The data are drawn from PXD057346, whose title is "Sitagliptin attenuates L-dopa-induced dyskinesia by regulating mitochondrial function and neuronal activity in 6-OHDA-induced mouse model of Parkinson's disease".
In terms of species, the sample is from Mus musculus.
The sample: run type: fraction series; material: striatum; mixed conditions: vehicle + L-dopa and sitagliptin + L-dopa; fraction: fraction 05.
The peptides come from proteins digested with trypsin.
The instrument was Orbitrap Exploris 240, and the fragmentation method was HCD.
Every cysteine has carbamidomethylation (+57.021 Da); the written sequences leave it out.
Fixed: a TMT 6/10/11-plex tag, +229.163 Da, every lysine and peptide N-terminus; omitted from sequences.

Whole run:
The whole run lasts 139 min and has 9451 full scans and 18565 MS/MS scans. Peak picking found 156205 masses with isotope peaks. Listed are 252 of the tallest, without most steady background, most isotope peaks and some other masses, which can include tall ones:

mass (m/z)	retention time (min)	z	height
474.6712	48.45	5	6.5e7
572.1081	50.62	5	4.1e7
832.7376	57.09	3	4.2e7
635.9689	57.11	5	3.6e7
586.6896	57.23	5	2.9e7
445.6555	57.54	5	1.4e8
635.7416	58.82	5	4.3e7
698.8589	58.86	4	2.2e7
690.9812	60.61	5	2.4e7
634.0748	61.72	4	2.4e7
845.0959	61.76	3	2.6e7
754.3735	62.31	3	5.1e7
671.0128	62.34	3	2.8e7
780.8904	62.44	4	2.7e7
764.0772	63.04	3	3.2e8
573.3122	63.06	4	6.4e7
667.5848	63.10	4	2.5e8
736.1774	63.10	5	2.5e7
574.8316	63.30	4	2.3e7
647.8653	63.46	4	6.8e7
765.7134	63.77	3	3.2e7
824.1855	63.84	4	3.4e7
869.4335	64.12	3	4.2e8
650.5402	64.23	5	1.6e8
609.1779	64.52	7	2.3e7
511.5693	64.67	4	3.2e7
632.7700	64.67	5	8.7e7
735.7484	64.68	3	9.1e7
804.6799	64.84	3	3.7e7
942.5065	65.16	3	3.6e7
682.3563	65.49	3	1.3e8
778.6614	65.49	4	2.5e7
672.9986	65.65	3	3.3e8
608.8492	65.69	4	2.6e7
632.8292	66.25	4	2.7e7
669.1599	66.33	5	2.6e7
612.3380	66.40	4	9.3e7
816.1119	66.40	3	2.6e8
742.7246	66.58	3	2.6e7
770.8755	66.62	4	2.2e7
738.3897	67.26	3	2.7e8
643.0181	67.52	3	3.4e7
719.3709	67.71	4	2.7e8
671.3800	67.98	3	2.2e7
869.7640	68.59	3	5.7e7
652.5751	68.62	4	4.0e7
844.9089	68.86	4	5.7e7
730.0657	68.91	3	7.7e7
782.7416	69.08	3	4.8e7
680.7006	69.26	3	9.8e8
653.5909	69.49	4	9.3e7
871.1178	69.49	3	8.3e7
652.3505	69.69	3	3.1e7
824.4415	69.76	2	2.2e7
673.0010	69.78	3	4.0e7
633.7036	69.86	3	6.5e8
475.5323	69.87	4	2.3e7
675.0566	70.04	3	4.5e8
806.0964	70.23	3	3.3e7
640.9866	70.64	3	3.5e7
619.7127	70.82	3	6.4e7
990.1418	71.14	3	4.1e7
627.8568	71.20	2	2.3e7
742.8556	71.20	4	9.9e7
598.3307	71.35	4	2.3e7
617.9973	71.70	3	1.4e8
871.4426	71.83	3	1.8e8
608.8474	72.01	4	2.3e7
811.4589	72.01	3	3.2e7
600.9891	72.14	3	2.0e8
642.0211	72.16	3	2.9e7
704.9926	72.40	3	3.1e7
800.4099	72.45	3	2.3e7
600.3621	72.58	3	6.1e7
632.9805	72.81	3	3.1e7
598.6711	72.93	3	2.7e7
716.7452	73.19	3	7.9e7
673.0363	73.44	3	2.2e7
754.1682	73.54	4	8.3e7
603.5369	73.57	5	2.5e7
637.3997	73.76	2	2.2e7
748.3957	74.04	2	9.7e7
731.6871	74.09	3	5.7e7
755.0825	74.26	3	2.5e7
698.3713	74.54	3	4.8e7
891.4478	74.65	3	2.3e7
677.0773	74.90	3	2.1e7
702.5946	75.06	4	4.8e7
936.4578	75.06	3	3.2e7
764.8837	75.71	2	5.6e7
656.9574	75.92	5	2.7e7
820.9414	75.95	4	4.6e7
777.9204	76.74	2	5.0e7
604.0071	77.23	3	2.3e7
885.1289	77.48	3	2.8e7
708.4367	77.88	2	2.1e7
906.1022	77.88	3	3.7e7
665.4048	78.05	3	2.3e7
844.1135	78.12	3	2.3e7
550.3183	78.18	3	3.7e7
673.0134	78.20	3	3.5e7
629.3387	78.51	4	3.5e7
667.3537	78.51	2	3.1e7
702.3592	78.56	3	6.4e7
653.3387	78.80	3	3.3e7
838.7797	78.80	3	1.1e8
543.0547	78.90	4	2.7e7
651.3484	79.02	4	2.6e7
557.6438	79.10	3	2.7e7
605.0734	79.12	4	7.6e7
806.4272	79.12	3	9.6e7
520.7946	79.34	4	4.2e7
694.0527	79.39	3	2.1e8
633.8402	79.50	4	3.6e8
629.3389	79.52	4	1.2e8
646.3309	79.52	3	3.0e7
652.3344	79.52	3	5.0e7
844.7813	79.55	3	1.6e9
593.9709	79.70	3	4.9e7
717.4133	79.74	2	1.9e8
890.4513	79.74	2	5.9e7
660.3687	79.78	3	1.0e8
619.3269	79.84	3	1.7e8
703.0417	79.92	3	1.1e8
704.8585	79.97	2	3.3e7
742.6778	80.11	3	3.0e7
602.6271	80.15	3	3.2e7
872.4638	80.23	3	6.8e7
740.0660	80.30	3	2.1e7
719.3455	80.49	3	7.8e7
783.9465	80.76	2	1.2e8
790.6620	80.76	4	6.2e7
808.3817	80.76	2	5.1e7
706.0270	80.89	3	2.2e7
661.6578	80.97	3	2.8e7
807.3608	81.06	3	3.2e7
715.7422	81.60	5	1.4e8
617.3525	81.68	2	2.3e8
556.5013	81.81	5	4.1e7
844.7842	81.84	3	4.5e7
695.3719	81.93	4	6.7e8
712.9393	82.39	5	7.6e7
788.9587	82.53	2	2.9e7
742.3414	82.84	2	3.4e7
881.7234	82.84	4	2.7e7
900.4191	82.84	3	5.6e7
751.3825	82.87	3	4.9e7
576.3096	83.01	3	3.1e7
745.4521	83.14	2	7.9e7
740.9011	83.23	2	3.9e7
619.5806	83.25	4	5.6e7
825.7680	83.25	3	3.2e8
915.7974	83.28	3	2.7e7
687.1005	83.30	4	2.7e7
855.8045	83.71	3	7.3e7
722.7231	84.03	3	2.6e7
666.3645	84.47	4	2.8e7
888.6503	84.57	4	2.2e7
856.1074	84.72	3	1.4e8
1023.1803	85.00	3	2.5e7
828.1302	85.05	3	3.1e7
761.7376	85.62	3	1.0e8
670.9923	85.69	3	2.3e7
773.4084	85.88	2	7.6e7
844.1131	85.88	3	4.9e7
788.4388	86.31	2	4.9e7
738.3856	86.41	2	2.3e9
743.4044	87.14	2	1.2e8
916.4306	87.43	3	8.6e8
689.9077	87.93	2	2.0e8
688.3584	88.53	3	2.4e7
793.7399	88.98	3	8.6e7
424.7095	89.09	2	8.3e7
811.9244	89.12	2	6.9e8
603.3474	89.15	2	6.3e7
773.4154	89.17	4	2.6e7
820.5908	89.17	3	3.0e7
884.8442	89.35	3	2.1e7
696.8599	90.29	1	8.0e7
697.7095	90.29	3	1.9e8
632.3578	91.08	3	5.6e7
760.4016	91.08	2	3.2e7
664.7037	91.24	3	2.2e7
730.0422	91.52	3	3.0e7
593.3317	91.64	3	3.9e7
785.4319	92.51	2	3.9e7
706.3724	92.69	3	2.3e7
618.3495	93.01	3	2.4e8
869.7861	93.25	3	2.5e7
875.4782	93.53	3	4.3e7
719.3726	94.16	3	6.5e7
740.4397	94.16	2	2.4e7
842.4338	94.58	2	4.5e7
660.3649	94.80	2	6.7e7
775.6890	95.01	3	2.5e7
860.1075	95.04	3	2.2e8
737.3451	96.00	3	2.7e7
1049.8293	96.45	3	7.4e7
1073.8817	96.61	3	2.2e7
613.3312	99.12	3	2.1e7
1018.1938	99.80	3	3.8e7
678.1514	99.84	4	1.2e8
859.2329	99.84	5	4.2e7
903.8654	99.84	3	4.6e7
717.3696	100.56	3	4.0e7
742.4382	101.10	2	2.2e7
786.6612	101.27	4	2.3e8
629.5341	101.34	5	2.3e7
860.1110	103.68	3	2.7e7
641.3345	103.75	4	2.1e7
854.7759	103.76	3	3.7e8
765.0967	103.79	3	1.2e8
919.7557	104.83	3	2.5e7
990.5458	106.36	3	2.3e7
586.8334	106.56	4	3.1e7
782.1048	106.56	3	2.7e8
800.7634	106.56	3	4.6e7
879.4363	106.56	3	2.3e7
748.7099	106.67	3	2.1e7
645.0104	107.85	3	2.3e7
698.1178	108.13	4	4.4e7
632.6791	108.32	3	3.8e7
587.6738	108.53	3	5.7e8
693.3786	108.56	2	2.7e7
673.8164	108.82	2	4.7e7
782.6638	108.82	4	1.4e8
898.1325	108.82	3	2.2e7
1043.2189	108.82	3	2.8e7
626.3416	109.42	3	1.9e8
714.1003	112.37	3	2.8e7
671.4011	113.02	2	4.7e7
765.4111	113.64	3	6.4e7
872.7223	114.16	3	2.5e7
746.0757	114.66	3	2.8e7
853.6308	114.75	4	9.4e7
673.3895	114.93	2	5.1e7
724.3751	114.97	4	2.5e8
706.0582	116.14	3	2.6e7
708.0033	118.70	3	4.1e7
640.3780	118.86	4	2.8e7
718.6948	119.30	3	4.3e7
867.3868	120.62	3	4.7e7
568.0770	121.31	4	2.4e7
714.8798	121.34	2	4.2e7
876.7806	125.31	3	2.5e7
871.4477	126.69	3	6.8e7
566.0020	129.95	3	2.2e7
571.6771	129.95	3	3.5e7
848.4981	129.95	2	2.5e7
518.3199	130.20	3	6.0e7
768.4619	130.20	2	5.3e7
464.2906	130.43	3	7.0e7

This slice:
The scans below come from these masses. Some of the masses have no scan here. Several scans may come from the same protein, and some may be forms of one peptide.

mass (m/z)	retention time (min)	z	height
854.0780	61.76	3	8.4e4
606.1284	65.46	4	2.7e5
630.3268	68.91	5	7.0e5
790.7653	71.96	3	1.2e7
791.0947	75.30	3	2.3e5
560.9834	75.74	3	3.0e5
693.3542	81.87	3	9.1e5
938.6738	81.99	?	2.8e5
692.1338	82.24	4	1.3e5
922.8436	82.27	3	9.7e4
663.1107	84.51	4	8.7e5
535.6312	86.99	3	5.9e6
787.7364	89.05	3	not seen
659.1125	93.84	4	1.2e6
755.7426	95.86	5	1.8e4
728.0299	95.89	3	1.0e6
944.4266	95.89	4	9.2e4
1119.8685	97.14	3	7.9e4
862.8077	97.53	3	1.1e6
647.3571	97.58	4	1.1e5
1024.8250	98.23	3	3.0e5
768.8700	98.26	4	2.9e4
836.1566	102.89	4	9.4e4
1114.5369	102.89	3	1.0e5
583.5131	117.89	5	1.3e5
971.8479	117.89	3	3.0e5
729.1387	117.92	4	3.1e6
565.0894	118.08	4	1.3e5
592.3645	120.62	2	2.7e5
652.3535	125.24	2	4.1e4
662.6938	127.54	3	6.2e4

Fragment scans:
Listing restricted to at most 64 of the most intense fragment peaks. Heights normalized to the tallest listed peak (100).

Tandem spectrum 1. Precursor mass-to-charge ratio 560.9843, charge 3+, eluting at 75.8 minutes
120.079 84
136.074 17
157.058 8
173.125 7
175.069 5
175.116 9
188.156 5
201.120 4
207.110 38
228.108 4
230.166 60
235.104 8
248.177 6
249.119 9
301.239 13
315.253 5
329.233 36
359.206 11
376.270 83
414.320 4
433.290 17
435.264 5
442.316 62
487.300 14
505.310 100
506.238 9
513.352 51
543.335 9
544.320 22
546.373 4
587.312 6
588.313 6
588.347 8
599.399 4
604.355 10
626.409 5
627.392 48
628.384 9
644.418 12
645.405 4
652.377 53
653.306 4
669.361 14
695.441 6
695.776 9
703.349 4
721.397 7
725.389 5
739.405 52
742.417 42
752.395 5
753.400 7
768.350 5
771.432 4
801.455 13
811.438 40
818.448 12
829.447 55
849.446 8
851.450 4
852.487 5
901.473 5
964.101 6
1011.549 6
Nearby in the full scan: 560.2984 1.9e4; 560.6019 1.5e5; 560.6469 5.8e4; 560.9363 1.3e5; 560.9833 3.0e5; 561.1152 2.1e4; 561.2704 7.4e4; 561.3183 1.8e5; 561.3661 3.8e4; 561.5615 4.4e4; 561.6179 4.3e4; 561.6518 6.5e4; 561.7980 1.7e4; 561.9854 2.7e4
Labelled peaks: 120.079 = imm F, 173.125 = internal SL-CO, 201.120 = internal SL, 207.110 = internal SF-CO, 230.166 = cleaved tag, 235.104 = internal SF, 301.239 = a1, 329.233 = b1, 376.270 = y1, 414.320 = a2, 442.316 = b2, 487.300 = y2-H2O, 505.310 = y2, 513.352 = b3, 599.399 = a4, 627.392 = b4, 652.377 = y3, 721.397 = y4-H2O, 725.389 = b5-NH3, 739.405 = y4, 742.417 = b5, 801.455 = a6, 811.438 = b6-H2O, 829.447 = b6, 852.487 = y5, 1011.549 = b8-H2O
Top candidate: VLANN[Deamidated]SLSFEK
Match confidence: very likely

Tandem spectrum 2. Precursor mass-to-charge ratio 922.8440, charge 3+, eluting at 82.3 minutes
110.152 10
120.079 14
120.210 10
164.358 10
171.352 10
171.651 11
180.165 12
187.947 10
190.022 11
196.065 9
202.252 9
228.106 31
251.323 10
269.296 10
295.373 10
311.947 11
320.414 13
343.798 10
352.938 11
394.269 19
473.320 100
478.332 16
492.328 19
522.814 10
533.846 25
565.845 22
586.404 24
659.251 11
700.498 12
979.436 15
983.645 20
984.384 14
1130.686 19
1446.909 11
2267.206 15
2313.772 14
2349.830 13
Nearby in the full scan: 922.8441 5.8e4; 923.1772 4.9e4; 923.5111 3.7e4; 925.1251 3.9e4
Labelled peaks: 120.079 = imm F, 394.269 = b3(2+), 473.320 = y2, 492.328 = b5(2+), 565.845 = b6(2+), 586.404 = y3, 700.498 = b2, 983.645 = b5, 1130.686 = b6
Top candidate: KLSPVM[Oxidation]PSPGSSFDQFLPK via the M+1 peak
Match confidence: very likely

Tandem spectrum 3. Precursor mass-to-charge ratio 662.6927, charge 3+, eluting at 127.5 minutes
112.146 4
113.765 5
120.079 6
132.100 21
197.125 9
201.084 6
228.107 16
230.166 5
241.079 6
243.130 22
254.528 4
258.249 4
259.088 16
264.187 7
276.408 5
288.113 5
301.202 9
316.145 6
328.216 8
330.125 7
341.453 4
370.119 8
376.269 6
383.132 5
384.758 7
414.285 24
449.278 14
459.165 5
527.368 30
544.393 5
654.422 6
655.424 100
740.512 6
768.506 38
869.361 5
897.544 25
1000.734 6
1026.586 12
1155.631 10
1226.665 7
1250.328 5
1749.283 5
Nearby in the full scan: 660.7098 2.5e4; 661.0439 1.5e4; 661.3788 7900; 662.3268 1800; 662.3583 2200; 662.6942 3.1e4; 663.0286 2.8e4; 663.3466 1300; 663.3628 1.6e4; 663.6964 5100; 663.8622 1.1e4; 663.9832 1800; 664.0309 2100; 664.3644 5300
Labelled peaks: 132.100 = y1, 201.084 = internal EA, 230.166 = cleaved tag, 241.079 = internal EE-H2O, 243.130 = y2-H2O, 259.088 = internal EE, 288.113 = internal TDA, 301.202 = b1, 316.145 = internal VTD, 330.125 = internal EEA, 414.285 = b2, 459.165 = internal EEEA, 527.368 = b3, 655.424 = b4, 740.512 = a5, 768.506 = b5, 897.544 = b6, 1026.586 = b7, 1155.631 = b8, 1226.665 = b9
Top candidate: ALLQIEEEALVTDAEL
Match confidence: near certain

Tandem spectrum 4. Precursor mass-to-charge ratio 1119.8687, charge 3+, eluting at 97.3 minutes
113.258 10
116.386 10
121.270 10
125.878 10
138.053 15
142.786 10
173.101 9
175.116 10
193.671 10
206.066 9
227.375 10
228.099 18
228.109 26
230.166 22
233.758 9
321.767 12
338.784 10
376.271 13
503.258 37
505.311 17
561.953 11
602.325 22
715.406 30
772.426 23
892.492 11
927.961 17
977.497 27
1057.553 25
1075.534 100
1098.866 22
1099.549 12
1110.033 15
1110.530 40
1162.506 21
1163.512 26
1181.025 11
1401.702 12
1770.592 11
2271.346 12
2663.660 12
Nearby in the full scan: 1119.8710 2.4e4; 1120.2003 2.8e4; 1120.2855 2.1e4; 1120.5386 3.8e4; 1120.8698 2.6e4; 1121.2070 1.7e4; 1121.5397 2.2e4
Labelled peaks: 175.116 = y1, 230.166 = cleaved tag, 503.258 = b3, 602.325 = b4, 715.406 = b5, 772.426 = b6, 1057.553 = b9, 1075.534 = y10-CH4SO, 1110.033 = b20(2+)
Top candidate: SADVLGVADGVGGWRDYGVDPSQFSGTLM[Oxidation]R
Match confidence: toss-up

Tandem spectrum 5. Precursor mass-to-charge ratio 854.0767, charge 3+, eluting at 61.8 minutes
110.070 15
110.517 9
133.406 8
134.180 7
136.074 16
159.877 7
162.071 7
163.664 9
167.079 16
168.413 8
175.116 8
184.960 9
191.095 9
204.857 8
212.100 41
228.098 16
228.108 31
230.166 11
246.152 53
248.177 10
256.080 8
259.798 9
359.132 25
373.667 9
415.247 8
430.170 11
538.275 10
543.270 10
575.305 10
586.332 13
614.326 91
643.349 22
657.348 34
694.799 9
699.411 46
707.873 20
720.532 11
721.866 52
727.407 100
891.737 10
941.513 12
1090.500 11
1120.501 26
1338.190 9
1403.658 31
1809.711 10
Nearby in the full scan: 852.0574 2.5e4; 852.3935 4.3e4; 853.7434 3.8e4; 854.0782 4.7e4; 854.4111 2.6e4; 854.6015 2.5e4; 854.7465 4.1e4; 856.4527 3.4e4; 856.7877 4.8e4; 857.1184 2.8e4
Labelled peaks: 175.116 = y1, 230.166 = cleaved tag, 246.152 = y2, 359.132 = internal PNM[Oxidation], 430.170 = internal PNM[Oxidation]A, 575.305 = y5, 586.332 = a4, 614.326 = b4, 699.411 = a5, 727.407 = b5, 1120.501 = y10, 1403.658 = y13
Top candidate: TGPEIPNM[Oxidation]APSVTNNTDLTDAR via the M+1 peak
Match confidence: very likely

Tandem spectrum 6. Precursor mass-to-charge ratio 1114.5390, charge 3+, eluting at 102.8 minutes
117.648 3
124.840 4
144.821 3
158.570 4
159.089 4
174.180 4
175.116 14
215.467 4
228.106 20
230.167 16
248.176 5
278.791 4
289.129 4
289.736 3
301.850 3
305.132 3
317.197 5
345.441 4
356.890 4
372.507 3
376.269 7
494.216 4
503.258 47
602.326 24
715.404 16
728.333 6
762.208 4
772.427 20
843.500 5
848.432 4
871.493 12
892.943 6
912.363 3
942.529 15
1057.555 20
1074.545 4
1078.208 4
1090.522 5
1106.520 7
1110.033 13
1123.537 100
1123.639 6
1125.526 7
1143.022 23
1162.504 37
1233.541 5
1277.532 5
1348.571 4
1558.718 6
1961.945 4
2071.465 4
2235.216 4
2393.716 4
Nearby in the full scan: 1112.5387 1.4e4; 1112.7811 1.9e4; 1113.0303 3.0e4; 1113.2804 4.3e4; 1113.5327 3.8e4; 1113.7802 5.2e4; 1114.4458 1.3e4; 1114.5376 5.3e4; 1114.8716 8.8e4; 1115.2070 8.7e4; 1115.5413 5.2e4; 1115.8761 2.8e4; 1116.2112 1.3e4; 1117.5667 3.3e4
Labelled peaks: 159.089 = imm W, 175.116 = y1, 230.167 = cleaved tag, 289.129 = y2-NH3, 317.197 = b1, 503.258 = b3, 602.326 = b4, 715.404 = b5, 772.427 = b6, 843.500 = a7, 871.493 = b7, 892.943 = b16(2+), 942.529 = b8, 1057.555 = b9, 1106.520 = y10-NH3, 1110.033 = b20(2+), 1123.537 = y10, 1143.022 = y21(2+)
Top candidate: SADVLGVADGVGGWRDYGVDPSQFSGTLMR
Match confidence: very likely

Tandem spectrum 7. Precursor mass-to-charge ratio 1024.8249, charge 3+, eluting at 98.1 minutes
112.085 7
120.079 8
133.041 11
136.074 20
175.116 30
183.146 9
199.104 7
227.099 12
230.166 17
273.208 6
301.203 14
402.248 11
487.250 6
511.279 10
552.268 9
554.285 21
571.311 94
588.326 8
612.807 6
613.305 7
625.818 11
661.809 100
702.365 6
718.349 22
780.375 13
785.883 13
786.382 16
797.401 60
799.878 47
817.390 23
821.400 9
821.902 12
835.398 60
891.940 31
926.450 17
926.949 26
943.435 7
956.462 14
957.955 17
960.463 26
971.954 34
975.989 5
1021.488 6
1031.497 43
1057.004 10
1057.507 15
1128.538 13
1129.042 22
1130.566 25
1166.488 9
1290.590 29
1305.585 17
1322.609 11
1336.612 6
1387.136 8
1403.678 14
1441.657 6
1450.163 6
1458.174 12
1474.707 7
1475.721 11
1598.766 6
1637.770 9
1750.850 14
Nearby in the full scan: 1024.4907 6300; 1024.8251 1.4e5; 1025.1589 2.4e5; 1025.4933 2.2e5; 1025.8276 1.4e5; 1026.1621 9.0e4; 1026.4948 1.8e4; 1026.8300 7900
Labelled peaks: 112.085 = imm R-NH3, 120.079 = imm F, 133.041 = imm C(cam), 136.074 = imm Y, 175.116 = y1, 199.104 = internal PE-CO, 227.099 = internal PE, 230.166 = cleaved tag, 273.208 = a1, 301.203 = b1, 402.248 = b2, 487.250 = b6(2+), 552.268 = b7-NH3(2+), 554.285 = y5-NH3, 571.311 = y5, 588.326 = b3, 661.809 = b9(2+), 702.365 = b4, 718.349 = b10(2+), 780.375 = y7-NH3, 797.401 = y7, 799.878 = b11(2+), 817.390 = b5, 835.398 = b12(2+), 891.940 = b13(2+), 943.435 = y8-NH3, 956.462 = b6-NH3, 960.463 = y8, 971.954 = b14(2+), 1021.488 = b15(2+), 1031.497 = y9, 1057.004 = b16(2+), 1057.507 = b16(2+) 13C, 1128.538 = y19(2+), 1129.042 = y19(2+) 13C, 1130.566 = y10, 1290.590 = y11, 1305.585 = b9-NH3, 1322.609 = b9, 1403.678 = y12, 1474.707 = y13, 1475.721 = y13 13C, 1598.766 = b11, 1637.770 = y14, 1750.850 = y15
Top candidate: ATWNDRFSDIYALCVAYPEPLGER
Match confidence: near certain

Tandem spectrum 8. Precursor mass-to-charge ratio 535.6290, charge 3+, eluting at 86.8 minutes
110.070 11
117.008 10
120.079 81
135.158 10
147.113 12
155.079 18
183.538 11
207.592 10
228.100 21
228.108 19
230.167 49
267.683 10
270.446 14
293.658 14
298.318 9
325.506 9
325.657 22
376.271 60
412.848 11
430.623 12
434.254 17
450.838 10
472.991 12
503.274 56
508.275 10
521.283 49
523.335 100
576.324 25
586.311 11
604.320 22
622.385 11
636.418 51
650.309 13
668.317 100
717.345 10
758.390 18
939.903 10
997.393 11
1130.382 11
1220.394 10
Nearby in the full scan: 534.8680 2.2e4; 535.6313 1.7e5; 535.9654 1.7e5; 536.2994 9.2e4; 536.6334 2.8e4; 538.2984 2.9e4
Labelled peaks: 120.079 = imm F, 155.079 = internal PG, 230.167 = cleaved tag, 376.271 = y1, 434.254 = b2, 503.274 = b3-H2O, 521.283 = b3, 523.335 = y2, 586.311 = y8(2+), 604.320 = b4-CH4SO, 636.418 = y3, 650.309 = b4-H2O, 668.317 = b4, 758.390 = b6-CH4SO
Top candidate: GFSM[Oxidation]PGFLFK
Match confidence: near certain

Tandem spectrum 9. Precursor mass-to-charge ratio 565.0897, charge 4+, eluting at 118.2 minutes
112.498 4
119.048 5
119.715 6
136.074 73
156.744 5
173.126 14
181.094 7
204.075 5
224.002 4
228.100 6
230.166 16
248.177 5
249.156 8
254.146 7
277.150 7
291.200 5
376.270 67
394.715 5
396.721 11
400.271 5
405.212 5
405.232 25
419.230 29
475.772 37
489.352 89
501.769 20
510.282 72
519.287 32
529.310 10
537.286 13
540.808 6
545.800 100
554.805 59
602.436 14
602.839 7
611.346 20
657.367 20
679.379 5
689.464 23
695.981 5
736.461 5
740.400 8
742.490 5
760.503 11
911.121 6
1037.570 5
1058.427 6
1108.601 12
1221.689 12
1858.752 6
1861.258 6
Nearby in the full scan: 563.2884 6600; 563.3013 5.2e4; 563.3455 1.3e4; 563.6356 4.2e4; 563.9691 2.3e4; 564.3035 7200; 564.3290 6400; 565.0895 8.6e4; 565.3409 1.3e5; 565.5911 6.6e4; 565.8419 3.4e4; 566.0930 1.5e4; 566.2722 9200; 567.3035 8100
Labelled peaks: no ion series assigned
Top candidate: unassigned

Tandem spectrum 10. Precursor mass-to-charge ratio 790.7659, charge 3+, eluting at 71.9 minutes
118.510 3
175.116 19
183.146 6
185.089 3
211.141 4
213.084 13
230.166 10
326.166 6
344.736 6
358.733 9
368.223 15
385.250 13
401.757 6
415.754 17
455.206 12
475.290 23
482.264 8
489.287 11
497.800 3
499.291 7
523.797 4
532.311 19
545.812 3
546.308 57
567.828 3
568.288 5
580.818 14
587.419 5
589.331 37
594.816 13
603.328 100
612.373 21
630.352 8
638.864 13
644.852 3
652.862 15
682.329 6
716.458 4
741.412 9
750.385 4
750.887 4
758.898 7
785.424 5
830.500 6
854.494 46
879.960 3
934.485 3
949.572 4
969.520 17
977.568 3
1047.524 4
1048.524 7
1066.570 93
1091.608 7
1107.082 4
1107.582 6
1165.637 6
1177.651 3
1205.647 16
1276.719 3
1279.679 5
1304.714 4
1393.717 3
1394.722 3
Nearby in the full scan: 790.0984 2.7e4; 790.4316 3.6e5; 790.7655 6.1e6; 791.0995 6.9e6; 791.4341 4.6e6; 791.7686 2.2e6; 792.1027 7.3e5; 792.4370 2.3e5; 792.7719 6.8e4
Labelled peaks: 175.116 = y1, 183.146 = internal PI-CO, 185.089 = internal PD-CO, 211.141 = internal PI, 213.084 = internal PD, 230.166 = cleaved tag, 326.166 = internal PDL, 358.733 = b2(2+), 368.223 = y3-NH3, 385.250 = y3, 415.754 = b3(2+), 455.206 = internal PDLE, 482.264 = y4-NH3, 489.287 = b4(2+), 499.291 = y4, 546.308 = b5(2+), 568.288 = internal PDLEL, 587.419 = b1, 594.816 = b6-NH3(2+), 603.328 = b6(2+), 612.373 = y5, 652.862 = b7(2+), 682.329 = internal PDLELN, 716.458 = b2, 741.412 = y6, 750.385 = b9-NH3(2+), 750.887 = b9-NH3(2+) 13C, 758.898 = b9(2+), 830.500 = b3, 854.494 = y7, 879.960 = b11(2+), 949.572 = a4, 969.520 = y8, 977.568 = b4, 1066.570 = y9, 1091.608 = b5, 1165.637 = y10, 1177.651 = a6, 1205.647 = b6, 1276.719 = a7, 1279.679 = y11, 1304.714 = b7, 1393.717 = y12, 1394.722 = y12 13C
Top candidate: KENFNNVPDLELNPIR
Match confidence: near certain

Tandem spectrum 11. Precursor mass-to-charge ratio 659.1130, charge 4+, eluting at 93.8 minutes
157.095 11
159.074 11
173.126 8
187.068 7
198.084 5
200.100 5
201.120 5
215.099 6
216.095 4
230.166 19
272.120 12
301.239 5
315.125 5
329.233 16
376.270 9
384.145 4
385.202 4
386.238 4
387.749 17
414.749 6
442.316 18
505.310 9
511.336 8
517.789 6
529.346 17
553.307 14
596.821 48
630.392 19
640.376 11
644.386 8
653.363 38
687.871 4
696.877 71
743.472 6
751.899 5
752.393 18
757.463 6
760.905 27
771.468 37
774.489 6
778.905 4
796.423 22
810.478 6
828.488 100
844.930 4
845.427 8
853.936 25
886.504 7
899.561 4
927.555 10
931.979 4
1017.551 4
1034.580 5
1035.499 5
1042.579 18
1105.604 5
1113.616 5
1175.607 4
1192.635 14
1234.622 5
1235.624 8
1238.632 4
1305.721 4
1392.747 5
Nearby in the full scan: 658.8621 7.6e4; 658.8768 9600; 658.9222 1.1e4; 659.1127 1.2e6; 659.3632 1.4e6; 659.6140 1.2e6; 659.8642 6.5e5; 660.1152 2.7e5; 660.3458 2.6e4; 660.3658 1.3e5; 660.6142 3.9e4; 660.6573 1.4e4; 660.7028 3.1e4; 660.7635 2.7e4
Labelled peaks: 157.095 = internal GV, 159.074 = internal SA, 173.126 = internal LS-CO, 187.068 = internal DA, 198.084 = internal QS-H2O, 200.100 = internal AQ, 201.120 = internal LS, 215.099 = internal VD, 216.095 = internal QS, 230.166 = cleaved tag, 272.120 = internal GVD, 301.239 = a1, 315.125 = internal DAQ, 329.233 = b1, 376.270 = y1, 385.202 = internal LGVD, 387.749 = y4(2+), 442.316 = b2, 505.310 = y2, 511.336 = b3-H2O, 517.789 = y6(2+), 529.346 = b3, 553.307 = y7(2+), 596.821 = y8(2+), 640.376 = b4-H2O, 644.386 = y3-NH3, 653.363 = y9(2+), 687.871 = y10-H2O(2+), 696.877 = y10(2+), 743.472 = a5, 751.899 = y11-H2O(2+), 752.393 = y11-NH3(2+), 757.463 = y4-NH3, 760.905 = y11(2+), 771.468 = b5, 774.489 = y4, 796.423 = y12(2+), 810.478 = b6-H2O, 828.488 = b6, 844.930 = y13-H2O(2+), 845.427 = y13-NH3(2+), 853.936 = y13(2+), 886.504 = y5-NH3, 899.561 = a7, 927.555 = b7, 931.979 = y15(2+), 1017.551 = y6-NH3, 1042.579 = b8, 1105.604 = y7, 1113.616 = b9, 1175.607 = y8-NH3, 1192.635 = y8, 1305.721 = y9, 1392.747 = y10
Top candidate: VLSELGVDAQSLSAMEIREK
Match confidence: near certain

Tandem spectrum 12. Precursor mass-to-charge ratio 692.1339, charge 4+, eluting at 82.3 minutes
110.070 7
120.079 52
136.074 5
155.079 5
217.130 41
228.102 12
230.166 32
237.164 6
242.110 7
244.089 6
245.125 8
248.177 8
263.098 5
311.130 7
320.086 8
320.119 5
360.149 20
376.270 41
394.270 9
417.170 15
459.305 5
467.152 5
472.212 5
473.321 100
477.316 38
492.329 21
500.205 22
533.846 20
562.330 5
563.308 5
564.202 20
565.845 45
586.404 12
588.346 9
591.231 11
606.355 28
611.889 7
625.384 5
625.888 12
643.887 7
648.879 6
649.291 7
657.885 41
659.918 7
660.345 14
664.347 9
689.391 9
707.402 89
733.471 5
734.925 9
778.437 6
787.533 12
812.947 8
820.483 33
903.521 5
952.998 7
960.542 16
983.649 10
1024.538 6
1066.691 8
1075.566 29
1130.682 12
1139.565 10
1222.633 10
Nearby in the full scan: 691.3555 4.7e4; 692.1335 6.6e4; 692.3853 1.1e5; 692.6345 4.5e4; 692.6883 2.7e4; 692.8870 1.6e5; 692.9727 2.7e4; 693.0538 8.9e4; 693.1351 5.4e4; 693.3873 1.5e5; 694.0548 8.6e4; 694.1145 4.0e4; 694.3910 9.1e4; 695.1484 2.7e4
Labelled peaks: 120.079 = imm F, 230.166 = cleaved tag, 237.164 = y2(2+), 242.110 = internal SPG, 376.270 = y1, 394.270 = b3(2+), 473.321 = y2, 492.329 = b5(2+), 565.845 = b6(2+), 586.404 = y3, 591.231 = internal PGSSFD, 648.879 = b8-H2O(2+), 657.885 = b8(2+), 733.471 = y4, 734.925 = b10(2+), 778.437 = b11(2+), 787.533 = b3, 812.947 = b12-H2O(2+), 952.998 = b14(2+), 983.649 = b5, 1066.691 = b6-CH4SO, 1130.682 = b6
Top candidate: KLSPVM[Oxidation]PSPGSSFDQFLPK
Match confidence: near certain

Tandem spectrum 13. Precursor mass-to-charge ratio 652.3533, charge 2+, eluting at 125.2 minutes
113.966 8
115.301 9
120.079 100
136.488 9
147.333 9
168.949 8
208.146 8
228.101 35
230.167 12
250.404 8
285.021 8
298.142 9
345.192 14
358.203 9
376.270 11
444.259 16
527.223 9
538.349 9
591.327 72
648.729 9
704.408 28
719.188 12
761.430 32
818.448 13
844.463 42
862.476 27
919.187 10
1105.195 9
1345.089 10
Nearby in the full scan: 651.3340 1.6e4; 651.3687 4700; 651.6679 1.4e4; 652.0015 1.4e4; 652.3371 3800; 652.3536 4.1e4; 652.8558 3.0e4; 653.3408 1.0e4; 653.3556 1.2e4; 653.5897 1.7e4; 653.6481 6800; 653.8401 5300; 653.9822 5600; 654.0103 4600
Labelled peaks: no ion series assigned
Top candidate: unidentified

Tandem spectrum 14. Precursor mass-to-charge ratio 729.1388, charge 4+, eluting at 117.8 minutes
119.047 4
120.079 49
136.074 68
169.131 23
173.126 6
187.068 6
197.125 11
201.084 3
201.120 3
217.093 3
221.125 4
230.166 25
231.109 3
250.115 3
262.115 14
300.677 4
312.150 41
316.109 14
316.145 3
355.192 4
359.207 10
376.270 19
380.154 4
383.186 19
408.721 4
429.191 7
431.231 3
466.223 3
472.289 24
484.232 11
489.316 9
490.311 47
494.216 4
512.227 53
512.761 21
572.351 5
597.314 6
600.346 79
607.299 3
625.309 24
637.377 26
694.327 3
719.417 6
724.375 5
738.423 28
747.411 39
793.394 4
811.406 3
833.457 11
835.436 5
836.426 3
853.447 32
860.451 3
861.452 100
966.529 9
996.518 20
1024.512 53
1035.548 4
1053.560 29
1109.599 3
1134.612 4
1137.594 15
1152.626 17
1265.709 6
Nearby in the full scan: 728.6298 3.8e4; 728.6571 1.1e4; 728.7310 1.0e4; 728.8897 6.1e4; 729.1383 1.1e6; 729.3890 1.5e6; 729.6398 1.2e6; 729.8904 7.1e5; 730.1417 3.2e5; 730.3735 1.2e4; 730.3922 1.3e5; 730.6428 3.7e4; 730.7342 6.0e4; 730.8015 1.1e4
Labelled peaks: 120.079 = imm F, 136.074 = imm Y, 169.131 = internal PV-CO, 173.126 = internal SI-CO, 187.068 = internal DA, 197.125 = internal PV, 201.084 = internal AE, 201.120 = internal SI, 230.166 = cleaved tag, 262.115 = internal FN, 312.150 = internal PVD, 316.109 = internal DAE, 316.145 = internal SID, 359.207 = b1, 376.270 = y1, 383.186 = internal PVDA, 429.191 = internal DAEI, 472.289 = b2, 490.311 = y2, 512.227 = internal PVDAE, 572.351 = a3, 600.346 = b3, 625.309 = internal PVDAEI, 637.377 = y3, 719.417 = a4, 738.423 = y4, 747.411 = b4, 833.457 = a5, 835.436 = y5-H2O, 836.426 = y5-NH3, 853.447 = y5, 861.452 = b5, 966.529 = y6, 996.518 = a6, 1024.512 = b6, 1035.548 = y7-H2O, 1053.560 = y7, 1109.599 = a7, 1134.612 = y8-H2O, 1137.594 = b7, 1152.626 = y8, 1265.709 = y9
Top candidate: ELQFNYIPVDAEIVSIDTFNK
Match confidence: near certain

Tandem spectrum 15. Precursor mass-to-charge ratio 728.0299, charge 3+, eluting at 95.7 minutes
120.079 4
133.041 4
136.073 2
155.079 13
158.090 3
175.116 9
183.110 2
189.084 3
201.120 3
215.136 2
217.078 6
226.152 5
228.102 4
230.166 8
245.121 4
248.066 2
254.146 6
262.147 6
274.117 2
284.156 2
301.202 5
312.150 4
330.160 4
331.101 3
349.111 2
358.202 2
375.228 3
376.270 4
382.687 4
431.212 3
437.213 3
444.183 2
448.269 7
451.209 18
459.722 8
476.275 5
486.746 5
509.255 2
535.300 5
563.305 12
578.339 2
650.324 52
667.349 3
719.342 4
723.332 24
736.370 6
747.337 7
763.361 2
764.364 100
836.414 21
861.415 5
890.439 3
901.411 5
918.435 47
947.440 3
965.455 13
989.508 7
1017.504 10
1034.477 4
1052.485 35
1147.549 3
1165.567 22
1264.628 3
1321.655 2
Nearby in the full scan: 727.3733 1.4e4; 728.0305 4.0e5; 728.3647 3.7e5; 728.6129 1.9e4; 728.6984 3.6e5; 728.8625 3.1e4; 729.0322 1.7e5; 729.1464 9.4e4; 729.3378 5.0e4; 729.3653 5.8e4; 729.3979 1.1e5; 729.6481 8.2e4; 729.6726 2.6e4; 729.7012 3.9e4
Labelled peaks: 120.079 = imm F, 133.041 = imm C(cam), 155.079 = internal PG, 158.090 = y1-NH3, 175.116 = y1, 183.110 = internal LS-H2O, 189.084 = internal ST, 201.120 = internal LS, 215.136 = internal TL, 217.078 = internal SE, 230.166 = cleaved tag, 245.121 = y2-NH3, 248.066 = internal CS, 254.146 = internal PGV, 262.147 = y2, 274.117 = internal LC, 301.202 = b1, 312.150 = internal LSE-H2O, 330.160 = internal LSE, 331.101 = internal CST-H2O, 349.111 = internal CST, 358.202 = y3-NH3, 375.228 = y3, 448.269 = b2, 476.275 = y4, 535.300 = b3, 563.305 = y5, 650.324 = b4, 723.332 = y6, 736.370 = a5, 747.337 = b5-NH3, 764.364 = b5, 836.414 = y7, 861.415 = b6, 890.439 = a7, 901.411 = b7-NH3, 918.435 = b7, 947.440 = y8-H2O, 965.455 = y8, 989.508 = a8, 1017.504 = b8, 1034.477 = y9-H2O, 1052.485 = y9, 1147.549 = y10-H2O, 1165.567 = y10, 1264.628 = y11, 1321.655 = y12
Top candidate: AFSDNPGVLSELCSTLSR
Match confidence: near certain

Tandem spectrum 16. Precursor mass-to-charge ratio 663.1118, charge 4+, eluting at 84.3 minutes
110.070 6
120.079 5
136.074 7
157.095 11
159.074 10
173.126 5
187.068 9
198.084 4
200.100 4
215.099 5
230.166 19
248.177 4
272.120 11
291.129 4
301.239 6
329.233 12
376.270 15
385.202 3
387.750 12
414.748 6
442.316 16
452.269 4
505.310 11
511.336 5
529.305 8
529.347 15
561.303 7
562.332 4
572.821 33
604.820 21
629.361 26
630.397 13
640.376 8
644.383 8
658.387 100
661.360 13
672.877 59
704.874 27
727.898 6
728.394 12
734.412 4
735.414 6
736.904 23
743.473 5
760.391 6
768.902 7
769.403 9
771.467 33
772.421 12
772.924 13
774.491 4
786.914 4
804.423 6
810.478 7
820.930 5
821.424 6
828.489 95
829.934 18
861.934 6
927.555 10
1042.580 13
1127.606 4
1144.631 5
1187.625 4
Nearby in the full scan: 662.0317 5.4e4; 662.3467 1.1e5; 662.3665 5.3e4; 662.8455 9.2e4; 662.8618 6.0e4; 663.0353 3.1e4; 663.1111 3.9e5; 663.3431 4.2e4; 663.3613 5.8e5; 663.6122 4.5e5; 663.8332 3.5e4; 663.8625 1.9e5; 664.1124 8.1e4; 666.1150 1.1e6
Compared with scan 11, this peptide measures about 16.00 Da heavier. The peaks in common include that scan's b5, b6, b7, b8, y1, y2, y4 and y4(2+). Moved by the same mass, divided by the ion's charge: that scan's y7(2+) to 561.303, y8(2+) to 604.820, y9(2+) to 661.360, y10(2+) to 704.874, y11(2+) to 768.902.
Labelled peaks: 157.095 = internal GV, 159.074 = internal SA, 187.068 = internal DA, 200.100 = internal AQ, 215.099 = internal VD, 230.166 = cleaved tag, 272.120 = internal GVD, 301.239 = a1, 329.233 = b1, 376.270 = y1, 385.202 = internal LGVD, 387.750 = y4(2+), 442.316 = b2, 452.269 = y5(2+), 505.310 = y2, 511.336 = b3-H2O, 529.305 = y7-CH4SO(2+), 529.347 = b3, 561.303 = y7(2+), 572.821 = y8-CH4SO(2+), 604.820 = y8(2+), 629.361 = y9-CH4SO(2+), 640.376 = b4-H2O, 644.383 = y3-NH3, 658.387 = b4, 661.360 = y9(2+), 672.877 = y10-CH4SO(2+), 704.874 = y10(2+), 736.904 = y11-CH4SO(2+), 743.473 = a5, 760.391 = y11-NH3(2+), 768.902 = y11(2+), 769.403 = y11(2+) 13C, 771.467 = b5, 772.421 = y12-CH4SO(2+), 772.924 = y12-CH4SO(2+) 13C, 774.491 = y4, 804.423 = y12(2+), 810.478 = b6-H2O, 828.489 = b6, 829.934 = y13-CH4SO(2+), 861.934 = y13(2+), 927.555 = b7, 1042.580 = b8, 1144.631 = y8-CH4SO
Top candidate: VLSELGVDAQSLSAM[Oxidation]EIREK
Match confidence: near certain

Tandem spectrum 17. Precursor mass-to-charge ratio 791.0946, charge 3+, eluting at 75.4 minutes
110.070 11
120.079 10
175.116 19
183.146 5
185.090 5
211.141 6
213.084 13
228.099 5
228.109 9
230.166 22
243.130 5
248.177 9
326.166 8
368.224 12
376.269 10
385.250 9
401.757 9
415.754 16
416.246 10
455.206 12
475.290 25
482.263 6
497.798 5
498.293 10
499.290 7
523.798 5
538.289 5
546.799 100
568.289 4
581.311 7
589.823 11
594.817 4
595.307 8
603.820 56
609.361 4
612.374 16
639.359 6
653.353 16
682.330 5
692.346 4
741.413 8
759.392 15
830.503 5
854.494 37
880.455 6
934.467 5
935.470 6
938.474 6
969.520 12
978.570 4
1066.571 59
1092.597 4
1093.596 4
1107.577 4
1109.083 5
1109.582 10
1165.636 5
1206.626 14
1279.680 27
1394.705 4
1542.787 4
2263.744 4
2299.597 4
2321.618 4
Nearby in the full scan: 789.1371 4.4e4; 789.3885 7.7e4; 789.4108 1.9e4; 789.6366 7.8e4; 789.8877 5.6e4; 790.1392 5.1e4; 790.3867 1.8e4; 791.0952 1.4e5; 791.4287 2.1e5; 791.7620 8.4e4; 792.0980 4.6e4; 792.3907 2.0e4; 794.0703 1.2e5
Compared with scan 10, this peptide measures about 0.99 Da heavier. Recurring here: that scan's y4, y5, y6, y7, y8, y9, y10 and y11. Shifted by that mass, divided by the ion's charge: that scan's b5 to 1092.597, b5(2+) to 546.799, b6 to 1206.626, b6(2+) to 603.820, b7(2+) to 653.353.
Labelled peaks: 120.079 = imm F, 175.116 = y1, 183.146 = internal PI-CO, 185.090 = internal PD-CO, 211.141 = internal PI, 213.084 = internal PD, 230.166 = cleaved tag, 243.130 = internal LE, 326.166 = internal PDL, 368.224 = y3-NH3, 385.250 = y3, 415.754 = b3(2+), 455.206 = internal PDLE, 482.263 = y4-NH3, 499.290 = y4, 538.289 = b5-NH3(2+), 546.799 = b5(2+), 568.289 = internal PDLEL, 594.817 = b6-H2O(2+), 595.307 = b6-NH3(2+), 603.820 = b6(2+), 612.374 = y5, 653.353 = b7(2+), 682.330 = internal PDLELN, 741.413 = y6, 759.392 = b9(2+), 830.503 = b3, 854.494 = y7, 880.455 = b11(2+), 969.520 = y8, 1066.571 = y9, 1092.597 = b5, 1093.596 = b5 13C, 1165.636 = y10, 1206.626 = b6, 1279.680 = y11, 1394.705 = y12
Top candidate: KENFN[Deamidated]NVPDLELNPIR
Match confidence: near certain

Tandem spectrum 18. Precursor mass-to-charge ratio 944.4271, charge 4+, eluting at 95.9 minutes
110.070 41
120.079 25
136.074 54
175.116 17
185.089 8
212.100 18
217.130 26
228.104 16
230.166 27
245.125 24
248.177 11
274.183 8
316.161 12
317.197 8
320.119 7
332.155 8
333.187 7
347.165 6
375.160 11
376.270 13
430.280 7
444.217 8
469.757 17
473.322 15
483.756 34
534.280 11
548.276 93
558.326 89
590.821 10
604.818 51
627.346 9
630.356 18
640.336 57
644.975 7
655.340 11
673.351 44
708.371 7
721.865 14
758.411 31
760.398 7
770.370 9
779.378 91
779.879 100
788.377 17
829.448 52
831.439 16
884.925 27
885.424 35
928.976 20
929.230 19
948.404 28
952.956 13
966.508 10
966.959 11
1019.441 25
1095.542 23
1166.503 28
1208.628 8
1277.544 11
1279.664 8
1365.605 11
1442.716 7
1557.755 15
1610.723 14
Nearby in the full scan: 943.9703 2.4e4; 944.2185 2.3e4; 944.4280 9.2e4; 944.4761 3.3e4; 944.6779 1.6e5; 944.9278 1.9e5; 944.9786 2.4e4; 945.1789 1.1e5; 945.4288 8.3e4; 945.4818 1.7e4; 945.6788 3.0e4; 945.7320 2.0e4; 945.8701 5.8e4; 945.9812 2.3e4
Labelled peaks: 110.070 = imm H, 120.079 = imm F, 136.074 = imm Y, 175.116 = y1, 185.089 = internal SP, 212.100 = internal PN, 217.130 = internal PF-CO, 230.166 = cleaved tag, 245.125 = internal PF, 274.183 = y2, 316.161 = internal PFA, 317.197 = b1, 332.155 = internal SPF, 347.165 = internal FAQ, 375.160 = internal PNY, 430.280 = b2, 444.217 = internal PFAQ, 473.322 = a3, 483.756 = b7(2+), 548.276 = b8(2+), 558.326 = y5, 604.818 = b9(2+), 630.356 = b4, 640.336 = b10(2+), 673.351 = y6, 721.865 = b11(2+), 758.411 = b5, 770.370 = y7-H2O, 779.378 = b12(2+), 779.879 = b12(2+) 13C, 788.377 = y7, 829.448 = b6, 884.925 = b14(2+), 885.424 = b14(2+) 13C, 948.404 = y8, 966.508 = b7, 1019.441 = y9, 1095.542 = b8, 1166.503 = y10, 1208.628 = b9, 1277.544 = y11-NH3, 1279.664 = b10, 1365.605 = y12, 1442.716 = b11, 1557.755 = b12
Top candidate: SIAEQAHELAYDPNYM[Oxidation]SPFAQFACDN[Deamidated]GLNVR
Match confidence: very likely

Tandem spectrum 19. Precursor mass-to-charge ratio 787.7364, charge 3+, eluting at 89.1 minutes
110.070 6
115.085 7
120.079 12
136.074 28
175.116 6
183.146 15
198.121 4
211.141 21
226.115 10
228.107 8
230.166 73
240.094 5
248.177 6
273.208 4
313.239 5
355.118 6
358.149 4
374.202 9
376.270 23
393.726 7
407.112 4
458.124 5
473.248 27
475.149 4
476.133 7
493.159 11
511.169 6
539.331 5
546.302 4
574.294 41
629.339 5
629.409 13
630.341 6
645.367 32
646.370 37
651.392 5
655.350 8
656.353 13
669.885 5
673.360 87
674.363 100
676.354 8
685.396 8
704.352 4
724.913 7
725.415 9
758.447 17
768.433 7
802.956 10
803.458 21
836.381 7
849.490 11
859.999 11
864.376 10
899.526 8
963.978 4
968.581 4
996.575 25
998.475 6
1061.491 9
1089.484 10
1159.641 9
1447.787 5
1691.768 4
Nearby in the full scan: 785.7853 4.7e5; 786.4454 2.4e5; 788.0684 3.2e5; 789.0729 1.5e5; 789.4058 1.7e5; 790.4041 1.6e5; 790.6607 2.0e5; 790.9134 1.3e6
Labelled peaks: 136.074 = imm Y, 230.166 = cleaved tag, 273.208 = a1, 374.202 = internal PLY, 376.270 = y1, 473.248 = b3, 546.302 = a4, 574.294 = b4, 645.367 = a5, 655.350 = b5-H2O, 673.360 = b5, 704.352 = y4, 768.433 = b6-H2O, 864.376 = y5, 968.581 = a8, 996.575 = b8, 1089.484 = y7, 1159.641 = b9
Top candidate: AGDTVIPLYIPQCGE[Dehydrated]CK
Match confidence: very likely

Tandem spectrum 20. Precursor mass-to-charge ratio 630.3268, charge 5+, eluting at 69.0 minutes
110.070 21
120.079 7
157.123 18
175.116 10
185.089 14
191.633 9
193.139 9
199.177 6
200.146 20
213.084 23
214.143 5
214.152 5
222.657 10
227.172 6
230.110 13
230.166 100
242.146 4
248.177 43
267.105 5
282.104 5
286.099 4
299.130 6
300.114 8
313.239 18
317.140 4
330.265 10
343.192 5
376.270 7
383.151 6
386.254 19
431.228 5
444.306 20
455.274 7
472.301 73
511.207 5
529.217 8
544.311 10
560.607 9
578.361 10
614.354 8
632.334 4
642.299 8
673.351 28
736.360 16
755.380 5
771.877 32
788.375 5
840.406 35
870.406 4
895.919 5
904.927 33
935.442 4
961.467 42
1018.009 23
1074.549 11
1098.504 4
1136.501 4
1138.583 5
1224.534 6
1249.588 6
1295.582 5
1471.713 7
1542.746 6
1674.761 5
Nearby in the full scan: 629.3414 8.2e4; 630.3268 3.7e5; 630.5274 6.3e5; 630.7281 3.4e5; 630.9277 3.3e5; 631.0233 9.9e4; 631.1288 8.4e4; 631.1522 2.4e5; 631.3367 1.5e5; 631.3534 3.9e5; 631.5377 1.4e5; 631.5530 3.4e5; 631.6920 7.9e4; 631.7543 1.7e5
Labelled peaks: 110.070 = imm H, 120.079 = imm F, 175.116 = y1, 230.166 = cleaved tag, 431.228 = y3, 544.311 = y4, 673.351 = y5, 788.375 = y6, 935.442 = y7, 1098.504 = y8, 1224.534 = y10-H2O, 1295.582 = y11-H2O, 1674.761 = y14-H2O
Top candidate: NKPDSTQLILEHAGSYFDEIQQR
Match confidence: very likely

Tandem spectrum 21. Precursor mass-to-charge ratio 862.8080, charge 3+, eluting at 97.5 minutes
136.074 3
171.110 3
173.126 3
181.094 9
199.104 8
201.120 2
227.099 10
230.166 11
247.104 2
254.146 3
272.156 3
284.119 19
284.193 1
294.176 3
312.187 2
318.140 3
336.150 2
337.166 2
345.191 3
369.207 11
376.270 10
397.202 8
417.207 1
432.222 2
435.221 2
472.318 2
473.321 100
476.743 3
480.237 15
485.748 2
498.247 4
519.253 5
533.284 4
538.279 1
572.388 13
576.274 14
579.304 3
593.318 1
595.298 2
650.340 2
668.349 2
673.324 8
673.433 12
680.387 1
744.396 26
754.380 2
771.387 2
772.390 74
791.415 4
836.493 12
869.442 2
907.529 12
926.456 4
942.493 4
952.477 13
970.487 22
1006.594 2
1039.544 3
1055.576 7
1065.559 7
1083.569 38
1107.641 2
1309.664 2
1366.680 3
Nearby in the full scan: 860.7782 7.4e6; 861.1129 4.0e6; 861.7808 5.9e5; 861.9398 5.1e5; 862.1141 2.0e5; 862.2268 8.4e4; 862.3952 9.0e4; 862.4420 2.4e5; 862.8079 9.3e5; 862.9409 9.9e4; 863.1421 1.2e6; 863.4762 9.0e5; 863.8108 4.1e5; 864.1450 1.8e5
Labelled peaks: 136.074 = imm Y, 171.110 = internal GI, 173.126 = internal TV-CO, 181.094 = internal PT-H2O, 199.104 = internal PT, 201.120 = internal TV, 227.099 = internal PE, 230.166 = cleaved tag, 254.146 = internal GPV, 272.156 = internal GIT, 284.119 = internal PEG, 294.176 = internal PVP, 312.187 = internal PTL, 318.140 = internal AYT-H2O, 336.150 = internal AYT, 345.191 = b1, 376.270 = y1, 397.202 = internal LPEG, 432.222 = b2, 473.321 = y2, 498.247 = internal PEGIT, 519.253 = b3, 538.279 = internal PTLPE, 572.388 = y3, 576.274 = b4, 595.298 = internal PTLPEG, 673.324 = b5, 673.433 = y4, 744.396 = a6, 754.380 = b6-H2O, 772.390 = b6, 836.493 = y5, 869.442 = b7, 907.529 = y6, 942.493 = a8, 952.477 = b8-H2O, 970.487 = b8, 1006.594 = y7, 1055.576 = a9, 1065.559 = b9-H2O, 1083.569 = b9, 1107.641 = y8, 1309.664 = b11, 1366.680 = b12
Top candidate: N[Deamidated]SSGPVPTLPEGITVAYTVPK
Match confidence: near certain

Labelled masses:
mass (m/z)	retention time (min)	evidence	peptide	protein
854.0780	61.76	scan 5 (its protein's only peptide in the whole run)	TGPEIPNM[Oxidation]APSVTNNTDLTDAR via the M+1 peak	Golga1 (rests on one peptide)
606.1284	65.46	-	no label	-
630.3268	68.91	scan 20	NKPDSTQLILEHAGSYFDEIQQR	Trio
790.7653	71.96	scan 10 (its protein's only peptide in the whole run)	KENFNNVPDLELNPIR	Tesc (rests on one peptide)
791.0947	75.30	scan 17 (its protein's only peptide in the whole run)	KENFN[Deamidated]NVPDLELNPIR	Tesc (rests on one peptide)
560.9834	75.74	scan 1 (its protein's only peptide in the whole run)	VLANN[Deamidated]SLSFEK	Srp72 (rests on one peptide)
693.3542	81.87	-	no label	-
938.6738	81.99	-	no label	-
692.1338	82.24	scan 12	KLSPVM[Oxidation]PSPGSSFDQFLPK	Lmo7
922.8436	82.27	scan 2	KLSPVM[Oxidation]PSPGSSFDQFLPK via the M+1 peak	Lmo7
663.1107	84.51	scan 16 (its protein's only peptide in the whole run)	VLSELGVDAQSLSAM[Oxidation]EIREK	Iars2 (rests on one peptide)
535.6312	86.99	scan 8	GFSM[Oxidation]PGFLFK	Trio
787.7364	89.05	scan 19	AGDTVIPLYIPQCGE[Dehydrated]CK	Adh5
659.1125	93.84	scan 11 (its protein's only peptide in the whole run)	VLSELGVDAQSLSAMEIREK	Iars2 (rests on one peptide)
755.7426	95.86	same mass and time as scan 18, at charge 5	SIAEQAHELAYDPNYM[Oxidation]SPFAQFACDN[Deamidated]GLNVR	Pptc7
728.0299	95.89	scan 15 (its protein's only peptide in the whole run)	AFSDNPGVLSELCSTLSR	Armc6 (rests on one peptide)
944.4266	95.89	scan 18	SIAEQAHELAYDPNYM[Oxidation]SPFAQFACDN[Deamidated]GLNVR	Pptc7
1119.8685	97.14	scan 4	SADVLGVADGVGGWRDYGVDPSQFSGTLM[Oxidation]R (uncertain)	Pptc7, if the peptide is right
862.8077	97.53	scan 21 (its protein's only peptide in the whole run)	N[Deamidated]SSGPVPTLPEGITVAYTVPK	Uba5 (rests on one peptide)
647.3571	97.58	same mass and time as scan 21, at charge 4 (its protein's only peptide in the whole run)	N[Deamidated]SSGPVPTLPEGITVAYTVPK	Uba5 (rests on one peptide)
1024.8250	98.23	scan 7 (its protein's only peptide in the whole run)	ATWNDRFSDIYALCVAYPEPLGER	Cul2 (rests on one peptide)
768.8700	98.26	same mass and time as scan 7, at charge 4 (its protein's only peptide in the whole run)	ATWNDRFSDIYALCVAYPEPLGER	Cul2 (rests on one peptide)
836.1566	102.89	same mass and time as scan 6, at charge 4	SADVLGVADGVGGWRDYGVDPSQFSGTLMR	Pptc7
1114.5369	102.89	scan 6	SADVLGVADGVGGWRDYGVDPSQFSGTLMR	Pptc7
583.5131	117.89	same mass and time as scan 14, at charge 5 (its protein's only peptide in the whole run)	ELQFNYIPVDAEIVSIDTFNK	Kptn (rests on one peptide)
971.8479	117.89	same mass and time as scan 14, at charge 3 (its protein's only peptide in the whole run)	ELQFNYIPVDAEIVSIDTFNK	Kptn (rests on one peptide)
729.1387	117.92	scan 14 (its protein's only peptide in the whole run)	ELQFNYIPVDAEIVSIDTFNK	Kptn (rests on one peptide)
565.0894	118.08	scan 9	no label	-
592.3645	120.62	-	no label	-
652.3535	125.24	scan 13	no label	-
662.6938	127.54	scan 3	ALLQIEEEALVTDAEL	Lmo7

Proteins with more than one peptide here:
- Scans 2, 3 and 12: 2 peptides of MKIAA0858 protein (Lmo7, Q6ZQ32). These scans cover residues 292-310 and 1610-1625 of its 1625 residues.
- Scans 6 and 18: 2 peptides of Protein phosphatase PTC7 homolog (Pptc7, Q6NVE9). These scans cover residues 76-105 and 261-291 of its 310 residues. Scan 4 may belong here too.
- Scans 8 and 20: 2 peptides of Triple functional domain protein (Trio, Q0KL02). These scans cover residues 1389-1411 and 2206-2215 of its 3102 residues.